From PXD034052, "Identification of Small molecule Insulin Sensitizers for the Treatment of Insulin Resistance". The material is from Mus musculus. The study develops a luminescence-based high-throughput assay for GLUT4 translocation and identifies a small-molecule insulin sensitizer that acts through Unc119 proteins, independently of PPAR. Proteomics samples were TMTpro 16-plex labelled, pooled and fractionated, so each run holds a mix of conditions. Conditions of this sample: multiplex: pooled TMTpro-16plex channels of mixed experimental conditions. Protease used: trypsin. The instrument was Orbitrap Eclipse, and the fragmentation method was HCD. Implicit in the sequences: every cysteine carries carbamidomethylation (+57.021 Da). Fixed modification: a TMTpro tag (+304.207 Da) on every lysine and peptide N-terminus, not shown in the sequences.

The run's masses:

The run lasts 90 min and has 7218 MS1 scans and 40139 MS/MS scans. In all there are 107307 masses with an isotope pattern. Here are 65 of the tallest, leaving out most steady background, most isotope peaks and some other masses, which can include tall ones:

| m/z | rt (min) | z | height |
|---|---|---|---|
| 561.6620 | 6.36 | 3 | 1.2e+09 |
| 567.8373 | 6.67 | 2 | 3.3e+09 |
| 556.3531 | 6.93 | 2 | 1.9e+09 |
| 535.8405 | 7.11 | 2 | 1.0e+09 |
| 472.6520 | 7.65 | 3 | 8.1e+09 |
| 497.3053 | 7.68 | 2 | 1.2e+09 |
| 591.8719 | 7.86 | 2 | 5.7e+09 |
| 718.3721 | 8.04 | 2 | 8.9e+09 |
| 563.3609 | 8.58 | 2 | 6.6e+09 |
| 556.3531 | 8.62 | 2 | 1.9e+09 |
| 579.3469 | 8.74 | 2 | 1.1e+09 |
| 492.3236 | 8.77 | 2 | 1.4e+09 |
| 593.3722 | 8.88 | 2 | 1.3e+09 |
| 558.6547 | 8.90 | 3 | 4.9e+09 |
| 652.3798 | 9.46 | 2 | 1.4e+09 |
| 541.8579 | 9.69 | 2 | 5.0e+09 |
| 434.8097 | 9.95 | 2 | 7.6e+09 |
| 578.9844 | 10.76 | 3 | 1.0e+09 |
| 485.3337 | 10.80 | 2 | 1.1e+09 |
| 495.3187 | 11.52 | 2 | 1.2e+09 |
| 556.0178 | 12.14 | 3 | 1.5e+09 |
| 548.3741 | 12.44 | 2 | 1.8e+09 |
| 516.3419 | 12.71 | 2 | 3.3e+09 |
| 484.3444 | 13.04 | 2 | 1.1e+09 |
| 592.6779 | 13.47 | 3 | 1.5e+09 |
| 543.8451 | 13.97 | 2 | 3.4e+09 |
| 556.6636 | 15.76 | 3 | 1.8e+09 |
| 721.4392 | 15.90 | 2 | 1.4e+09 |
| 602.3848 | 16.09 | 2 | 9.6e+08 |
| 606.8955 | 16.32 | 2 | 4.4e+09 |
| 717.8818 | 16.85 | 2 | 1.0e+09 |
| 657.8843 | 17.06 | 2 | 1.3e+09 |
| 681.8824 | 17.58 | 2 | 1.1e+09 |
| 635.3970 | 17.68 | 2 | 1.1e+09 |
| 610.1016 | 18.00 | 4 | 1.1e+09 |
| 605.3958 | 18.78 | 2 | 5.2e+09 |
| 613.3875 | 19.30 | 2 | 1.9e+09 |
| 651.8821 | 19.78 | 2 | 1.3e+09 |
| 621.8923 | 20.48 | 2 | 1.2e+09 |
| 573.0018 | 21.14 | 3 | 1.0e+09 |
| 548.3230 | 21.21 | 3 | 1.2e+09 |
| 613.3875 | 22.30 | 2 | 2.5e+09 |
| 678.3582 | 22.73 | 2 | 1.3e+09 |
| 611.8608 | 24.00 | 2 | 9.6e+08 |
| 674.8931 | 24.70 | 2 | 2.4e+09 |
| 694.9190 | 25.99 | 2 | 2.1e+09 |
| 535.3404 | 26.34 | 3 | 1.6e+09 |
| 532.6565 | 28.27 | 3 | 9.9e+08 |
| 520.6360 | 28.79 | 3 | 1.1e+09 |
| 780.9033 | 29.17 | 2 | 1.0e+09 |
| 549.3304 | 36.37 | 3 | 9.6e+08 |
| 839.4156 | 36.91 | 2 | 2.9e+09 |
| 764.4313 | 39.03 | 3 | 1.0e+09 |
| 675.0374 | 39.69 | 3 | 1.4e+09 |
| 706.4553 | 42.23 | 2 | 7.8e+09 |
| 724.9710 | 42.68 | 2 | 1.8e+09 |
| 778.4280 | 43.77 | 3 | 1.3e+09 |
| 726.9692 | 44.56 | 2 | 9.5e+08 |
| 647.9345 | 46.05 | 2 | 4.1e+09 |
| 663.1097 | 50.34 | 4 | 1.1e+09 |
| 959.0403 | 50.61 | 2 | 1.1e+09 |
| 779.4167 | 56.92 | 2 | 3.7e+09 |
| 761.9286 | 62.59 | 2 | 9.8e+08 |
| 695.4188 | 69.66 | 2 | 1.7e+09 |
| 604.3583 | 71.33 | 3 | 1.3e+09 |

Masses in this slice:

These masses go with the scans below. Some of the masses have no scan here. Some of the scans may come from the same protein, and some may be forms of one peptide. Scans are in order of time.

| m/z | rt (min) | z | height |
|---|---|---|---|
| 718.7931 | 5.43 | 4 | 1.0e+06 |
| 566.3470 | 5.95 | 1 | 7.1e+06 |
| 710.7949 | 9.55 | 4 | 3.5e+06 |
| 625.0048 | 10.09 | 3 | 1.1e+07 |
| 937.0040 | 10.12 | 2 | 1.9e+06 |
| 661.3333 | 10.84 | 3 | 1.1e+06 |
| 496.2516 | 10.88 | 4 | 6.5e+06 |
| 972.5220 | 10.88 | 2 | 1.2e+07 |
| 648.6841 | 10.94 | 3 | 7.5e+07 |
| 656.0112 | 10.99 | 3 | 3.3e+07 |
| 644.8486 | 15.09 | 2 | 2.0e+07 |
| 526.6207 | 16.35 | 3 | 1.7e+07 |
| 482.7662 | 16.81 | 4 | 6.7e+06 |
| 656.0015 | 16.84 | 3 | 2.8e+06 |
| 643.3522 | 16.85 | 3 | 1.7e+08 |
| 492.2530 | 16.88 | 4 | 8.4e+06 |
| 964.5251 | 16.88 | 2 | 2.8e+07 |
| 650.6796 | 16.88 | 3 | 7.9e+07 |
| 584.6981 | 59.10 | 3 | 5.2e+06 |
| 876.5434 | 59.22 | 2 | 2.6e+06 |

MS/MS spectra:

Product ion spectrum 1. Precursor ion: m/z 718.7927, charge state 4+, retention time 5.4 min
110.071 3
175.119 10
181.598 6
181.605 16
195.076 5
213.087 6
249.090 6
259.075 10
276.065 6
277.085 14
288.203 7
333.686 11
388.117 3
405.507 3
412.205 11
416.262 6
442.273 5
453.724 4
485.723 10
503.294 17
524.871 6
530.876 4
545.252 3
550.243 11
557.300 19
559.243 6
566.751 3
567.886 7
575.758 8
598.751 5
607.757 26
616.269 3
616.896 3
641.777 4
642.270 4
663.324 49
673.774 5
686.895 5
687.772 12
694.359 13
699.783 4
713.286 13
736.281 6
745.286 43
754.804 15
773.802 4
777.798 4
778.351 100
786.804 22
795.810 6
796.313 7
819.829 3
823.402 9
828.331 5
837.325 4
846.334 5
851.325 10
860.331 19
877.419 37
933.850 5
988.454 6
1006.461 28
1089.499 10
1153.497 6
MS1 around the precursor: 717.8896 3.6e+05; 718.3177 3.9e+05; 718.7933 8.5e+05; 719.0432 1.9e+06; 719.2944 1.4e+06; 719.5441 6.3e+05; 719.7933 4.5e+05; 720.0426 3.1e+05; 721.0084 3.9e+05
Ion assignments: y1 at 175.119, y2 at 288.203, y3 at 416.262, y4 at 503.294, y5 at 663.324, y6 at 778.351, y7 at 877.419, y8 at 1006.461, y9 at 1153.497, y10++ at 641.777, b1 at 442.273, b2 at 557.300, b3 at 694.359, b4 at 823.402, b4++ at 412.205, b5++ at 485.723, b6++ at 550.243, b7++ at 607.757, b7+++ at 405.507, b8++ at 687.772, b9++ at 745.286, b10++ at 795.810, b10+++ at 530.876, b11++ at 860.331, b12++ at 933.850, y8-H2O at 988.454, y9-CH4SO at 1089.499, b7-H2O++ at 598.751, b9-H2O++ at 736.281, b10-H2O++ at 786.804, b11-H2O++ at 851.325, int(EM[Oxidation]-CO) at 249.090, int(EM[Oxidation]-H2O) at 259.075, int(DC) at 276.065, int(EM[Oxidation]) at 277.085, imm H at 110.071, b10++ M+1 at 796.313
Ranked matches:
- HDHEM[Oxidation]EDCDTEM[Oxidation]EVDCSQLR, probability 0.99
From: Ran-binding protein 9 (Ranbp9, P69566)

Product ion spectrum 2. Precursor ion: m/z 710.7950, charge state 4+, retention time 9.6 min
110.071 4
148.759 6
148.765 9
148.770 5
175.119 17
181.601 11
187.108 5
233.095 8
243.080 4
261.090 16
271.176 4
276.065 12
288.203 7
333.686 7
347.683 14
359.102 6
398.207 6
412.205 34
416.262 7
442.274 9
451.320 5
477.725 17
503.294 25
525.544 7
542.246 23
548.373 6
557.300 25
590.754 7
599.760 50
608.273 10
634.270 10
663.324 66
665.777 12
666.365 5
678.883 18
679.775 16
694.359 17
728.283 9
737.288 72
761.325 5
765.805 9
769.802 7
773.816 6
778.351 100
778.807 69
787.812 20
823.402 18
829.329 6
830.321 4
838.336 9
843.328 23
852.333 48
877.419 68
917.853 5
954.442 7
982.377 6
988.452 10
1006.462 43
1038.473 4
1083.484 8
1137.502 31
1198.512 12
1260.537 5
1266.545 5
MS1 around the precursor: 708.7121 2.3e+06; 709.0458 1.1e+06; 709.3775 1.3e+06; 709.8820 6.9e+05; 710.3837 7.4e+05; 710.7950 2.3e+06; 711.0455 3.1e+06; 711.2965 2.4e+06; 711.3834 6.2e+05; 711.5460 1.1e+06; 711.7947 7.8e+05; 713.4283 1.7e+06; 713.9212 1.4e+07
Against scan 1, this peptide measures about 31.99 Da lighter. The peaks in common include scan 1's y1, y2, y3, y4, y5, y6, y7 and y8. Shifted by that mass, divided by the ion's charge: scan 1's b12++ to 917.853.
Ion assignments: y1 at 175.119, y2 at 288.203, y3 at 416.262, y4 at 503.294, y5 at 663.324, y6 at 778.351, y7 at 877.419, y8 at 1006.462, y9 at 1137.502, y10 at 1266.545, b1 at 442.274, b2 at 557.300, b3 at 694.359, b3++ at 347.683, b4 at 823.402, b4++ at 412.205, b5 at 954.442, b5++ at 477.725, b6 at 1083.484, b6++ at 542.246, b7 at 1198.512, b7++ at 599.760, b8++ at 679.775, b9++ at 737.288, b10++ at 787.812, b10+++ at 525.544, b11++ at 852.333, b12++ at 917.853, b13++ at 982.377, y2-NH3 at 271.176, y6-NH3 at 761.325, y8-H2O at 988.452, b7-H2O++ at 590.754, b9-H2O++ at 728.283, b10-H2O++ at 778.807, b11-H2O++ at 843.328, a3 at 666.365, int(EM-CO) at 233.095, int(EM-H2O) at 243.080, int(EM) at 261.090, int(DC) at 276.065, imm H at 110.071
Ranked matches:
- HDHEMEDCDTEMEVDCSQLR, probability 0.99
From: Ran-binding protein 9 (Ranbp9, P69566)

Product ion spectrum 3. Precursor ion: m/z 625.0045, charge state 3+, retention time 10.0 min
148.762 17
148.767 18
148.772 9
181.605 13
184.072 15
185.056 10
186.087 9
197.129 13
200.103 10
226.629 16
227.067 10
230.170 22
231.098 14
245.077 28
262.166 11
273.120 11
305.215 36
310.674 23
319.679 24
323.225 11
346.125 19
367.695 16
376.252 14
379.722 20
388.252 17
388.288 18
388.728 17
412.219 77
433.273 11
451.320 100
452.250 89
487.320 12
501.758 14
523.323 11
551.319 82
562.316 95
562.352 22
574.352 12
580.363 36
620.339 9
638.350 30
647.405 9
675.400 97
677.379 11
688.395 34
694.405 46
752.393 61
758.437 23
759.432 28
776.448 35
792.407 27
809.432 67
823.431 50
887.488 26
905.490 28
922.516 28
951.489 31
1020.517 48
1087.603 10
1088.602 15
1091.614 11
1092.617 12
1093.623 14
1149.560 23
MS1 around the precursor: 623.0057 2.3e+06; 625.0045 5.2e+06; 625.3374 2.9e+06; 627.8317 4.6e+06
Ion assignments: y1 at 451.320, y2 at 580.363, y3 at 694.405, y4 at 809.432, y5 at 922.516, b1 at 452.250, b2 at 551.319, b3 at 638.350, b4 at 752.393, b5 at 823.431, b6 at 951.489, y2-H2O at 562.352, y3-NH3 at 677.379, y4-NH3 at 792.407, y5-NH3 at 905.490, b2-CH4SO at 487.320, b3-CH4SO at 574.352, b3-H2O at 620.339, b4-CH4SO at 688.395, b5-CH4SO at 759.432, b6-CH4SO at 887.488, a2 at 523.323, int(NA) at 186.087, int(AQ) at 200.103, int(SNA) at 273.120, whole tag at 305.215
Ranked matches:
- M[Oxidation]VSNAQLDNEK, probability 0.99
From: Leucine-rich repeat flightless-interacting protein 1 (Lrrfip1, Q3UZ39) (or a close relative)

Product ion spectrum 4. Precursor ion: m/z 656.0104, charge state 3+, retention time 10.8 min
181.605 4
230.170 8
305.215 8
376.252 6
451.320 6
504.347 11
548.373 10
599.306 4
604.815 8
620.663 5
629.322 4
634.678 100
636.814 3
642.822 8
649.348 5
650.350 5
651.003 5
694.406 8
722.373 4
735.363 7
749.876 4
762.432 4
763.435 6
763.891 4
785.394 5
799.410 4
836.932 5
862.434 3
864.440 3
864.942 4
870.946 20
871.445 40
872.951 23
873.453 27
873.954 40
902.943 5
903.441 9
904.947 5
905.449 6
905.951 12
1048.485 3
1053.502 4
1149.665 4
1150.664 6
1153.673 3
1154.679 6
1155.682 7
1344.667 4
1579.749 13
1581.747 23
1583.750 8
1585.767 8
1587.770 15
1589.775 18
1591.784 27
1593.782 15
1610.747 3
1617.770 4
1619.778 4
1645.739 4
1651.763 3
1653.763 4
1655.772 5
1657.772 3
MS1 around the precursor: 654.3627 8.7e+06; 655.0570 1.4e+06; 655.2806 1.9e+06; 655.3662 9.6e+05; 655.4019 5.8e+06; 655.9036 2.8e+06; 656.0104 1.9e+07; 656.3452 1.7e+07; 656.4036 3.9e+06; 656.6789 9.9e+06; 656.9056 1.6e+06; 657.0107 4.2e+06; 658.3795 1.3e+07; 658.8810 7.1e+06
Ion assignments: y1 at 451.320, y3 at 694.406, y8++ at 629.322, y9 at 1344.667, y10++ at 722.373, b1 at 376.252, prec-CH4SO+++ at 634.678, whole tag at 305.215
Ranked matches:
- AM[Oxidation]VSNAQLDNEK with a sodium ion in place of a proton (+21.982 Da); the site is not settled, probability 0.30
From: Leucine-rich repeat flightless-interacting protein 1 (Lrrfip1, Q3UZ39) (or a close relative), if the peptide is right

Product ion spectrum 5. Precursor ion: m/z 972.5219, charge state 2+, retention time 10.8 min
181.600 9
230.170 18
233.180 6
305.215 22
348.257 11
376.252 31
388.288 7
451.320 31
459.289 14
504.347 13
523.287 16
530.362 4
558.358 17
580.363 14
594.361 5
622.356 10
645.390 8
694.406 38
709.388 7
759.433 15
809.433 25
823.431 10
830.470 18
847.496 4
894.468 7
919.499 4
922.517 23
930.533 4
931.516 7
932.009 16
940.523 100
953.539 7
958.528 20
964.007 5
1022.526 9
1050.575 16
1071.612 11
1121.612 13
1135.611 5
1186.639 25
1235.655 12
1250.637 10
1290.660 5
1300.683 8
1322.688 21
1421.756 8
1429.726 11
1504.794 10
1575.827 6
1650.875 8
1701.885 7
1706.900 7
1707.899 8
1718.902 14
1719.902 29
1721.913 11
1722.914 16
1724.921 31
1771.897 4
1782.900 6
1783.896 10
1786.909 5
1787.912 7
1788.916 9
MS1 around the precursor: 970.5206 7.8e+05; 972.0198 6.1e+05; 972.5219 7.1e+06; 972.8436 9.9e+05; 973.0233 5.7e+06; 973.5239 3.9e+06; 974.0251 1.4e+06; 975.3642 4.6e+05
Compared with scan 3, this peptide measures about 71.04 Da heavier. The peaks in common include scan 3's y1, y2, y3, y4 and y5. Moved by the same mass: scan 3's b1 to 523.287 (b2 here), b2 to 622.356 (b3 here), b3 to 709.388 (b4 here), b4 to 823.431 (b5 here), b5 to 894.468 (b6 here).
Ion assignments: y1 at 451.320, y2 at 580.363, y3 at 694.406, y4 at 809.433, y5 at 922.517, y6 at 1050.575, y7 at 1121.612, y8 at 1235.655, y9 at 1322.688, y10 at 1421.756, b1 at 376.252, b2 at 523.287, b3 at 622.356, b4 at 709.388, b5 at 823.431, b6 at 894.468, b7 at 1022.526, b8 at 1135.611, b9 at 1250.637, y11-CH4SO at 1504.794, b2-CH4SO at 459.289, b3-CH4SO at 558.358, b4-CH4SO at 645.390, b5-CH4SO at 759.433, b6-CH4SO at 830.470, b7-CH4SO at 958.528, b8-CH4SO at 1071.612, b9-CH4SO at 1186.639, b10-CH4SO at 1300.683, b11-CH4SO at 1429.726, a1 at 348.257, a3 at 594.361, prec-CH4SO++ at 940.523, prec-NH3++ at 964.007, whole tag at 305.215
Ranked matches:
- AM[Oxidation]VSNAQLDNEK, probability 0.99
From: Leucine-rich repeat flightless-interacting protein 1 (Lrrfip1, Q3UZ39) (or a close relative)

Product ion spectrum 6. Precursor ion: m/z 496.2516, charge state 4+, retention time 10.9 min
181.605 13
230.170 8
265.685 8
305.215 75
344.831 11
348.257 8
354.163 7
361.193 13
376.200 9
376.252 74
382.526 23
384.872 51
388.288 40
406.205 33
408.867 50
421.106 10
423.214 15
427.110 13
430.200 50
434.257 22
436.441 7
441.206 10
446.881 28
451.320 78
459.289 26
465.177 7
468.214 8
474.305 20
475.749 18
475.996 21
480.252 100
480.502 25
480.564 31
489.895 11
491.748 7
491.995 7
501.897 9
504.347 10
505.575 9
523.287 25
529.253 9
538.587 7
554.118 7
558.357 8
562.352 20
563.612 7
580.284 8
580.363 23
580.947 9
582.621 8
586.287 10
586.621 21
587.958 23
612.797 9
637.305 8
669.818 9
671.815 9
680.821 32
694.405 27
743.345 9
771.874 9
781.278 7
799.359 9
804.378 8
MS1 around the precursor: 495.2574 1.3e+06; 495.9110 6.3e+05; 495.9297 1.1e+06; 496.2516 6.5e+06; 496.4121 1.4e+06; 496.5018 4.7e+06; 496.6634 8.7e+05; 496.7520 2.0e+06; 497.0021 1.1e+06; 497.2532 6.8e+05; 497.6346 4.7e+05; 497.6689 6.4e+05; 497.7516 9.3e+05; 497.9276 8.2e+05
Against scan 5, the neutral mass is about 37.95 Da heavier. Recurring here: that scan's b1, b2, y1, y2 and y3.
Ion assignments: y1 at 451.320, y2 at 580.363, y3 at 694.405, y7++ at 580.284, y8++ at 637.305, y9++ at 680.821, b1 at 376.252, b2 at 523.287, y2-H2O at 562.352, y9-H2O++ at 671.815, b2-CH4SO at 459.289, b3-CH4SO at 558.357, a1 at 348.257, prec-CH4SO++++ at 480.252, prec-H2O++++ at 491.748, prec-NH3++++ at 491.995, whole tag at 305.215, prec-CH4SO++++ M+1 at 480.502
Ranked matches:
- AM[Oxidation]VSNAQLDNEK with a calcium ion in place of two protons (+37.947 Da); the site is not settled, probability 0.90
From: Leucine-rich repeat flightless-interacting protein 1 (Lrrfip1, Q3UZ39) (or a close relative)

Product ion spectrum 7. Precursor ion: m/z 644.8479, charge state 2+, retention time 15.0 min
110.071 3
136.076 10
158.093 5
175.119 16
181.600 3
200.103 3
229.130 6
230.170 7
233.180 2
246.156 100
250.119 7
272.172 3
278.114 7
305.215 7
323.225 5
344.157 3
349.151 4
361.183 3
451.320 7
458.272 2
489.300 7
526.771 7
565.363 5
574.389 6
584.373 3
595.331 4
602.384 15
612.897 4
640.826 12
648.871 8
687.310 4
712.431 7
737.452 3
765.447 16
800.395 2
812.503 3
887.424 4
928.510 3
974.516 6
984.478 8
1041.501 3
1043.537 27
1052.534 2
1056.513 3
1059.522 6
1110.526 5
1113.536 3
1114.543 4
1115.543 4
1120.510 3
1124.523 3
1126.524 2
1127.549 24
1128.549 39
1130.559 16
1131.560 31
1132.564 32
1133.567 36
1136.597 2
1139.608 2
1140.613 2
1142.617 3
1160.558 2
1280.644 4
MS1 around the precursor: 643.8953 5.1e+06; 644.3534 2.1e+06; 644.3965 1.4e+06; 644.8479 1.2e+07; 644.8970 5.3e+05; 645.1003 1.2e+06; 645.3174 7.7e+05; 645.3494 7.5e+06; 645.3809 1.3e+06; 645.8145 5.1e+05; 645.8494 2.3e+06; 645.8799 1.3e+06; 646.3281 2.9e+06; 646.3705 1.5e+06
Ion assignments: y1 at 175.119, y2 at 246.156, y3 at 361.183, y5 at 687.310, y5++ at 344.157, y6 at 800.395, y7 at 887.424, b2 at 489.300, b3 at 602.384, b4 at 765.447, b5 at 928.510, b6 at 1043.537, y1-NH3 at 158.093, y2-NH3 at 229.130, b3-H2O at 584.373, a3 at 574.389, a4 at 737.452, imm Y at 136.076, whole tag at 305.215
Ranked matches:
- PSLYYDAR, probability 0.99
From: NADH dehydrogenase [ubiquinone] 1 beta subcomplex subunit 5, mitochondrial (Ndufb5, Q9CQH3)

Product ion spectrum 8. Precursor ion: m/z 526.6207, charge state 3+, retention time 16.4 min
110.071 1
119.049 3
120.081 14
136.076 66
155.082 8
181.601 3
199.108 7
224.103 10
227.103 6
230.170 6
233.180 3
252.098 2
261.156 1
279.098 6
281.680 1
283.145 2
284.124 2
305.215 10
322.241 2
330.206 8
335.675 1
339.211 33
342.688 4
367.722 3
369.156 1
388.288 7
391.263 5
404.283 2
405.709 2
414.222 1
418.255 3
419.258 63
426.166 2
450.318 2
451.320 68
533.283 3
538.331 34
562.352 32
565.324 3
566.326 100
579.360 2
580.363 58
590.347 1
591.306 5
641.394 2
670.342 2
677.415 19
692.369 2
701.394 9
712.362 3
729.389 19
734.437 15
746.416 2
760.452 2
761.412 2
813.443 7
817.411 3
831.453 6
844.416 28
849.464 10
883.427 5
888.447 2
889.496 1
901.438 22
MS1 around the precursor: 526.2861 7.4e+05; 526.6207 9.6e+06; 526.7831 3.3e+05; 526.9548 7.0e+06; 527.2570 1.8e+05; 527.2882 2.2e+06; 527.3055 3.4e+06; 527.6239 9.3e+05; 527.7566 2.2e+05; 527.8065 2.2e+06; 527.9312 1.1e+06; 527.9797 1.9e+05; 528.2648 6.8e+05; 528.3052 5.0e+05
Ion assignments: y1 at 451.320, y2 at 580.363, y3 at 677.415, y3++ at 339.211, y4 at 734.437, y4++ at 367.722, y5 at 849.464, b1 at 419.258, b2 at 566.326, b3 at 729.389, b4 at 844.416, b5 at 901.438, y2-H2O at 562.352, y2-H2O++ at 281.680, y3-H2O++ at 330.206, y5-H2O at 831.453, b3-NH3 at 712.362, b5-H2O at 883.427, a1 at 391.263, a2 at 538.331, a3 at 701.394, int(GP) at 155.082, int(PE-CO) at 199.108, int(PE) at 227.103, int(YD) at 279.098, int(GPE) at 284.124, int(FYD) at 426.166, imm F at 120.081, imm Y at 136.076, whole tag at 305.215
Ranked matches:
- NFYDGPEK, probability 0.99
From: NADH dehydrogenase [ubiquinone] 1 beta subcomplex subunit 5, mitochondrial (Ndufb5, Q9CQH3)

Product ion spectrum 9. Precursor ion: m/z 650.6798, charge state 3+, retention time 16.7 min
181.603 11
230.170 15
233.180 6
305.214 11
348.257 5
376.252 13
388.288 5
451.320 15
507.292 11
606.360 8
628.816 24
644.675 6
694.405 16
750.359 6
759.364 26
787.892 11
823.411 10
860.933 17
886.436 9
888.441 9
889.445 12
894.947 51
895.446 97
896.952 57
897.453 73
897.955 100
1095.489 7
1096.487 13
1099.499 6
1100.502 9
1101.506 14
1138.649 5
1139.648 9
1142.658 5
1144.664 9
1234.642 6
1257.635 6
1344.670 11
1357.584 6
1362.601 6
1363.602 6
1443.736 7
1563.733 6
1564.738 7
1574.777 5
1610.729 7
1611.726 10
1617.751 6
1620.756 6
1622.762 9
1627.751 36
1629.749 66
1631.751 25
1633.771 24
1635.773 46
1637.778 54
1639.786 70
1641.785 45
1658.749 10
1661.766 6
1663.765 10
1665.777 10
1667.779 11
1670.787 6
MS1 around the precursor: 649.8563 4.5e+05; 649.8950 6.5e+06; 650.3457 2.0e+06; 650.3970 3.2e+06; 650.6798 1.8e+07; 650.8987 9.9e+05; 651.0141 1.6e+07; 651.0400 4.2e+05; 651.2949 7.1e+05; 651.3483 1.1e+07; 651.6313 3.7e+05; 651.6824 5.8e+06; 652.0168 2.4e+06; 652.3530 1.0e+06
Ion assignments: y1 at 451.320, y3 at 694.405, y8 at 1257.635, y9 at 1344.670, y10 at 1443.736, y11 at 1574.777, y11++ at 787.892, b1 at 376.252, b2 at 507.292, b3 at 606.360, a1 at 348.257, prec-H2O+++ at 644.675, whole tag at 305.214
Ranked matches:
- AMVSNAQLDNEK with a sodium ion in place of a proton (+21.982 Da); the site is not settled, probability 0.40
From: Leucine-rich repeat flightless-interacting protein 1 (Lrrfip1, Q3UZ39) (or a close relative), if the peptide is right

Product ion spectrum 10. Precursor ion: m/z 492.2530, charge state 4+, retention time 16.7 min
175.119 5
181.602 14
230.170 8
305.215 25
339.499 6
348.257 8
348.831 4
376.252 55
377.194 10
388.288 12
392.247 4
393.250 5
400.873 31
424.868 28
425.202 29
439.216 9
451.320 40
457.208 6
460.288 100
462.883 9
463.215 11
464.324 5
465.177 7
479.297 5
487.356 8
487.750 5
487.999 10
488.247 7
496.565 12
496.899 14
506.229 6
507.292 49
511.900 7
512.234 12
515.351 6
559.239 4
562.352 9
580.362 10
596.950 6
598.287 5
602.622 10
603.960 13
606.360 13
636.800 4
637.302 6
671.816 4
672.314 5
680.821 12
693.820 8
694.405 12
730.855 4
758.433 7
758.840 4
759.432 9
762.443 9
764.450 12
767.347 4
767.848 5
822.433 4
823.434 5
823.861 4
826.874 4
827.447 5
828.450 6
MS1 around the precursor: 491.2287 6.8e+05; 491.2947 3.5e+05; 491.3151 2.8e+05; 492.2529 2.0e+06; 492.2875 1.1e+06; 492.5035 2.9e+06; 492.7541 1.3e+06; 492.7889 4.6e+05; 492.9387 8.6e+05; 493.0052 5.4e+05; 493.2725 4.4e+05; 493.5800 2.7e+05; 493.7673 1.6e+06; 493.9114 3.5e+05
Against scan 6, the neutral mass is about 15.99 Da lighter. Recurring here: that scan's b1, y1, y2, y3, y8++ and y9++. Shifted by that mass: scan 6's b2 to 507.292.
Ion assignments: y1 at 451.320, y2 at 580.362, y3 at 694.405, y8++ at 637.302, y9++ at 680.821, b1 at 376.252, b2 at 507.292, b3 at 606.360, y2-H2O at 562.352, y9-H2O++ at 671.816, a1 at 348.257, a2 at 479.297, prec-H2O++++ at 487.750, prec-NH3++++ at 487.999, whole tag at 305.215, prec-NH3++++ M+1 at 488.247, y9-H2O++ M+1 at 672.314
Ranked matches:
- AMVSNAQLDNEK plus a calcium ion in place of two protons (+37.947 Da), site not determined, probability 0.90
From: Leucine-rich repeat flightless-interacting protein 1 (Lrrfip1, Q3UZ39) (or a close relative)

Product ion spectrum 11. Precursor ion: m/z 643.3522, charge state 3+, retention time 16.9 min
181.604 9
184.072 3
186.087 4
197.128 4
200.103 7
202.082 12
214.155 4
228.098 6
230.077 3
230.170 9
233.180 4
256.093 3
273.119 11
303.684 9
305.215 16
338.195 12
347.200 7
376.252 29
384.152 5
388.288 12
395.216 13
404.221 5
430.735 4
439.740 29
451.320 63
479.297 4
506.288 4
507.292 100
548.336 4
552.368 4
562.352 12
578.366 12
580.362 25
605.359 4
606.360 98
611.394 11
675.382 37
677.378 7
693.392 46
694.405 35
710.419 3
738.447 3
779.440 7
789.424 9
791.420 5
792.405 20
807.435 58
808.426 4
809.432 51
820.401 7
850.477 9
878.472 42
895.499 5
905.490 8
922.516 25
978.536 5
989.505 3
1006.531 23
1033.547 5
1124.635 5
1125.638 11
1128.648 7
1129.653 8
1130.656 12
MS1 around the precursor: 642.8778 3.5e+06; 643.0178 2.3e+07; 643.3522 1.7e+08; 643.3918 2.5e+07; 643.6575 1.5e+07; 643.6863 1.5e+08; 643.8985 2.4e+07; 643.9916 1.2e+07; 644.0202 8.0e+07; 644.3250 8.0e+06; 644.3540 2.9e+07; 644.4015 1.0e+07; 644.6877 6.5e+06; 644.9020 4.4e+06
Against scan 5, the neutral mass is about 15.99 Da lighter. The peaks in common include that scan's b1, y1, y2, y3, y4 and y5. Moved by the same mass: scan 5's b2 to 507.292, b3 to 606.360, b4 to 693.392, b5 to 807.435, b6 to 878.472.
Ion assignments: y1 at 451.320, y2 at 580.362, y3 at 694.405, y4 at 809.432, y5 at 922.516, b1 at 376.252, b2 at 507.292, b3 at 606.360, b4 at 693.392, b5 at 807.435, b6 at 878.472, b7 at 1006.531, y2-H2O at 562.352, y3-NH3 at 677.378, y4-H2O at 791.420, y4-NH3 at 792.405, y5-NH3 at 905.490, y6-NH3 at 1033.547, b4-H2O at 675.382, b5-H2O at 789.424, b7-NH3 at 989.505, a2 at 479.297, a3 at 578.366, a5 at 779.440, a6 at 850.477, a7 at 978.536, int(SN-H2O) at 184.072, int(NA) at 186.087, int(AQ) at 200.103, int(SN) at 202.082, int(DN) at 230.077, int(SNA) at 273.119, whole tag at 305.215
Ranked matches:
- AMVSNAQLDNEK, probability 0.99
From: Leucine-rich repeat flightless-interacting protein 1 (Lrrfip1, Q3UZ39) (or a close relative)

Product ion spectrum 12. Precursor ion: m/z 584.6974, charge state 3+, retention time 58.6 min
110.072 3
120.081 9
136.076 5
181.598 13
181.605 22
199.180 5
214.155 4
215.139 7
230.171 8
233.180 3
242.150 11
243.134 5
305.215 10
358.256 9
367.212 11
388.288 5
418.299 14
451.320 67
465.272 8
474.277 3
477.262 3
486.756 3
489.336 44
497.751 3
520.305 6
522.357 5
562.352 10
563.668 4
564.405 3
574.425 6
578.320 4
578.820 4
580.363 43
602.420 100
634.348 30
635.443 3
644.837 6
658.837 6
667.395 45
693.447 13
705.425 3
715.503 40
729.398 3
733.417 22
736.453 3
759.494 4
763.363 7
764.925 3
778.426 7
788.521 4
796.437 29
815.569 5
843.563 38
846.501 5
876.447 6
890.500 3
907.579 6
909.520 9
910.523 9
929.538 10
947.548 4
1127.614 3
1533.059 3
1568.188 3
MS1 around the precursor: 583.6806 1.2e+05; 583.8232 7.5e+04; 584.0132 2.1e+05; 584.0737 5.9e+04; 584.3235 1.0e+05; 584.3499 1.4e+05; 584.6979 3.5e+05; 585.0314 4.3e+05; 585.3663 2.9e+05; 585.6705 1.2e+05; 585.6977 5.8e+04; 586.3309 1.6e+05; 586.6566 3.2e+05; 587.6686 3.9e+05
Ion assignments: y1 at 451.320, y2 at 580.363, y3 at 667.395, y4 at 796.437, y5 at 909.520, b1 at 418.299, b2 at 489.336, b3 at 602.420, b4 at 715.503, b5 at 843.563, y2-H2O at 562.352, y4-H2O at 778.426, a3 at 574.425, a5 at 815.569, int(LQ-CO) at 214.155, int(IE-CO) at 215.139, int(LQ) at 242.150, int(IE) at 243.134, whole tag at 305.215, y5 M+1 at 910.523
Ranked matches:
- LAILQIESEK, probability 0.99
From: NADH dehydrogenase [ubiquinone] 1 beta subcomplex subunit 5, mitochondrial (Ndufb5, Q9CQH3)

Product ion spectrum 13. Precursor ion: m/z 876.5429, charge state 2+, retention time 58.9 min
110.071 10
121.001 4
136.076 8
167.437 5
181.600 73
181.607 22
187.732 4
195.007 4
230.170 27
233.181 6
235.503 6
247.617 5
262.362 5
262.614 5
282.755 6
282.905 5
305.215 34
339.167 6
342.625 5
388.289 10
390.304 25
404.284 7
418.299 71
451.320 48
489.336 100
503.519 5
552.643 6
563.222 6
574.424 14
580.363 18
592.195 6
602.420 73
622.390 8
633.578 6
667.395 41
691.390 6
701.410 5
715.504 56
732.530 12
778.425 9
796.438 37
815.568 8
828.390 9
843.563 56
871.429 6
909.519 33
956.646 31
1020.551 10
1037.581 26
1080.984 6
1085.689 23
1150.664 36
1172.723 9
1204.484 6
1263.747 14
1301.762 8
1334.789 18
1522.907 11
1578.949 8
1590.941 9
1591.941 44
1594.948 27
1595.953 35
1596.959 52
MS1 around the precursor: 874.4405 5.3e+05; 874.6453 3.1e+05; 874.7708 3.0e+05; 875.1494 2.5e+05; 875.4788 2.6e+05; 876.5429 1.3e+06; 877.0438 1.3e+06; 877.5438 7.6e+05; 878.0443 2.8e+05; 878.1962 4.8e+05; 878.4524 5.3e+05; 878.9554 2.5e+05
The same neutral mass as scan 12, in a different charge state and at about the same time. The peaks in common include that scan's b3, b4, b5, y1, y2, y3, y4 and y5.
Ion assignments: y1 at 451.320, y2 at 580.363, y3 at 667.395, y4 at 796.438, y5 at 909.519, y6 at 1037.581, y7 at 1150.664, y8 at 1263.747, y9 at 1334.789, b1 at 418.299, b2 at 489.336, b3 at 602.420, b4 at 715.504, b5 at 843.563, b6 at 956.646, b7 at 1085.689, b8 at 1172.723, b9 at 1301.762, y4-H2O at 778.425, y6-NH3 at 1020.551, a1 at 390.304, a3 at 574.424, a5 at 815.568, whole tag at 305.215
Ranked matches:
- LAILQIESEK, probability 0.99
From: NADH dehydrogenase [ubiquinone] 1 beta subcomplex subunit 5, mitochondrial (Ndufb5, Q9CQH3)

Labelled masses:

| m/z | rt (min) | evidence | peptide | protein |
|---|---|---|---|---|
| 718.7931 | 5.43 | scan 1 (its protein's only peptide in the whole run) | HDHEM[Oxidation]EDCDTEM[Oxidation]EVDCSQLR | Ranbp9 (rests on one peptide) |
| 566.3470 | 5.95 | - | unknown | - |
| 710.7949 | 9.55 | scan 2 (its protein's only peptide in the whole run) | HDHEMEDCDTEMEVDCSQLR | Ranbp9 (rests on one peptide) |
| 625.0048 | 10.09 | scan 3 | M[Oxidation]VSNAQLDNEK | Lrrfip1 (or a close relative) |
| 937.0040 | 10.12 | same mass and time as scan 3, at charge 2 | M[Oxidation]VSNAQLDNEK | Lrrfip1 (or a close relative) |
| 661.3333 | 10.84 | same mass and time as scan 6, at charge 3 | AM[Oxidation]VSNAQLDNEK plus a calcium ion in place of two protons (+37.947 Da), site not determined | Lrrfip1 (or a close relative) |
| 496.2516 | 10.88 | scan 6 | AM[Oxidation]VSNAQLDNEK and a calcium ion in place of two protons (+37.947 Da), position not fixed by the fragments | Lrrfip1 (or a close relative) |
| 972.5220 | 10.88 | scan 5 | AM[Oxidation]VSNAQLDNEK | Lrrfip1 (or a close relative) |
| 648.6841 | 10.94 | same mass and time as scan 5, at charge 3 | AM[Oxidation]VSNAQLDNEK | Lrrfip1 (or a close relative) |
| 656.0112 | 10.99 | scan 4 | AM[Oxidation]VSNAQLDNEK plus a sodium ion in place of a proton (+21.982 Da), site not determined (only a guess) | Lrrfip1 (or a close relative), if the peptide is right |
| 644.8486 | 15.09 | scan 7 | PSLYYDAR | Ndufb5 |
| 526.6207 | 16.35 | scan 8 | NFYDGPEK | Ndufb5 |
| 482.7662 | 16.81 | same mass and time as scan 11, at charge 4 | AMVSNAQLDNEK | Lrrfip1 (or a close relative) |
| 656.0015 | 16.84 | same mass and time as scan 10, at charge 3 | AMVSNAQLDNEK plus a calcium ion in place of two protons (+37.947 Da), site not determined | Lrrfip1 (or a close relative) |
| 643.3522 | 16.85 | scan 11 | AMVSNAQLDNEK | Lrrfip1 (or a close relative) |
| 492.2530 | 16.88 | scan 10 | AMVSNAQLDNEK plus a calcium ion in place of two protons (+37.947 Da), site not determined | Lrrfip1 (or a close relative) |
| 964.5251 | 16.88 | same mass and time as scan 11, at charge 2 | AMVSNAQLDNEK | Lrrfip1 (or a close relative) |
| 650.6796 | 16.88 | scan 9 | AMVSNAQLDNEK + a sodium ion in place of a proton (+21.982 Da) (site open) (only a guess) | Lrrfip1 (or a close relative), if the peptide is right |
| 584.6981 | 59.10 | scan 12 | LAILQIESEK | Ndufb5 |
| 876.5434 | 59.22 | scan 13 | LAILQIESEK | Ndufb5 |

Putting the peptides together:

- Scans 3, 5, 6, 10 and 11: 2 peptides of Leucine-rich repeat flightless-interacting protein 1 (Lrrfip1, Q3UZ39). These scans cover residues 118-129 of its 729 residues. Each could also come from a close relative. Scans 4 and 9 may belong here too.
- Scans 7, 8, 12 and 13: 3 peptides of NADH dehydrogenase [ubiquinone] 1 beta subcomplex subunit 5, mitochondrial (Ndufb5, Q9CQH3). These scans cover residues 59-66, 124-131 and 137-146 of its 189 residues.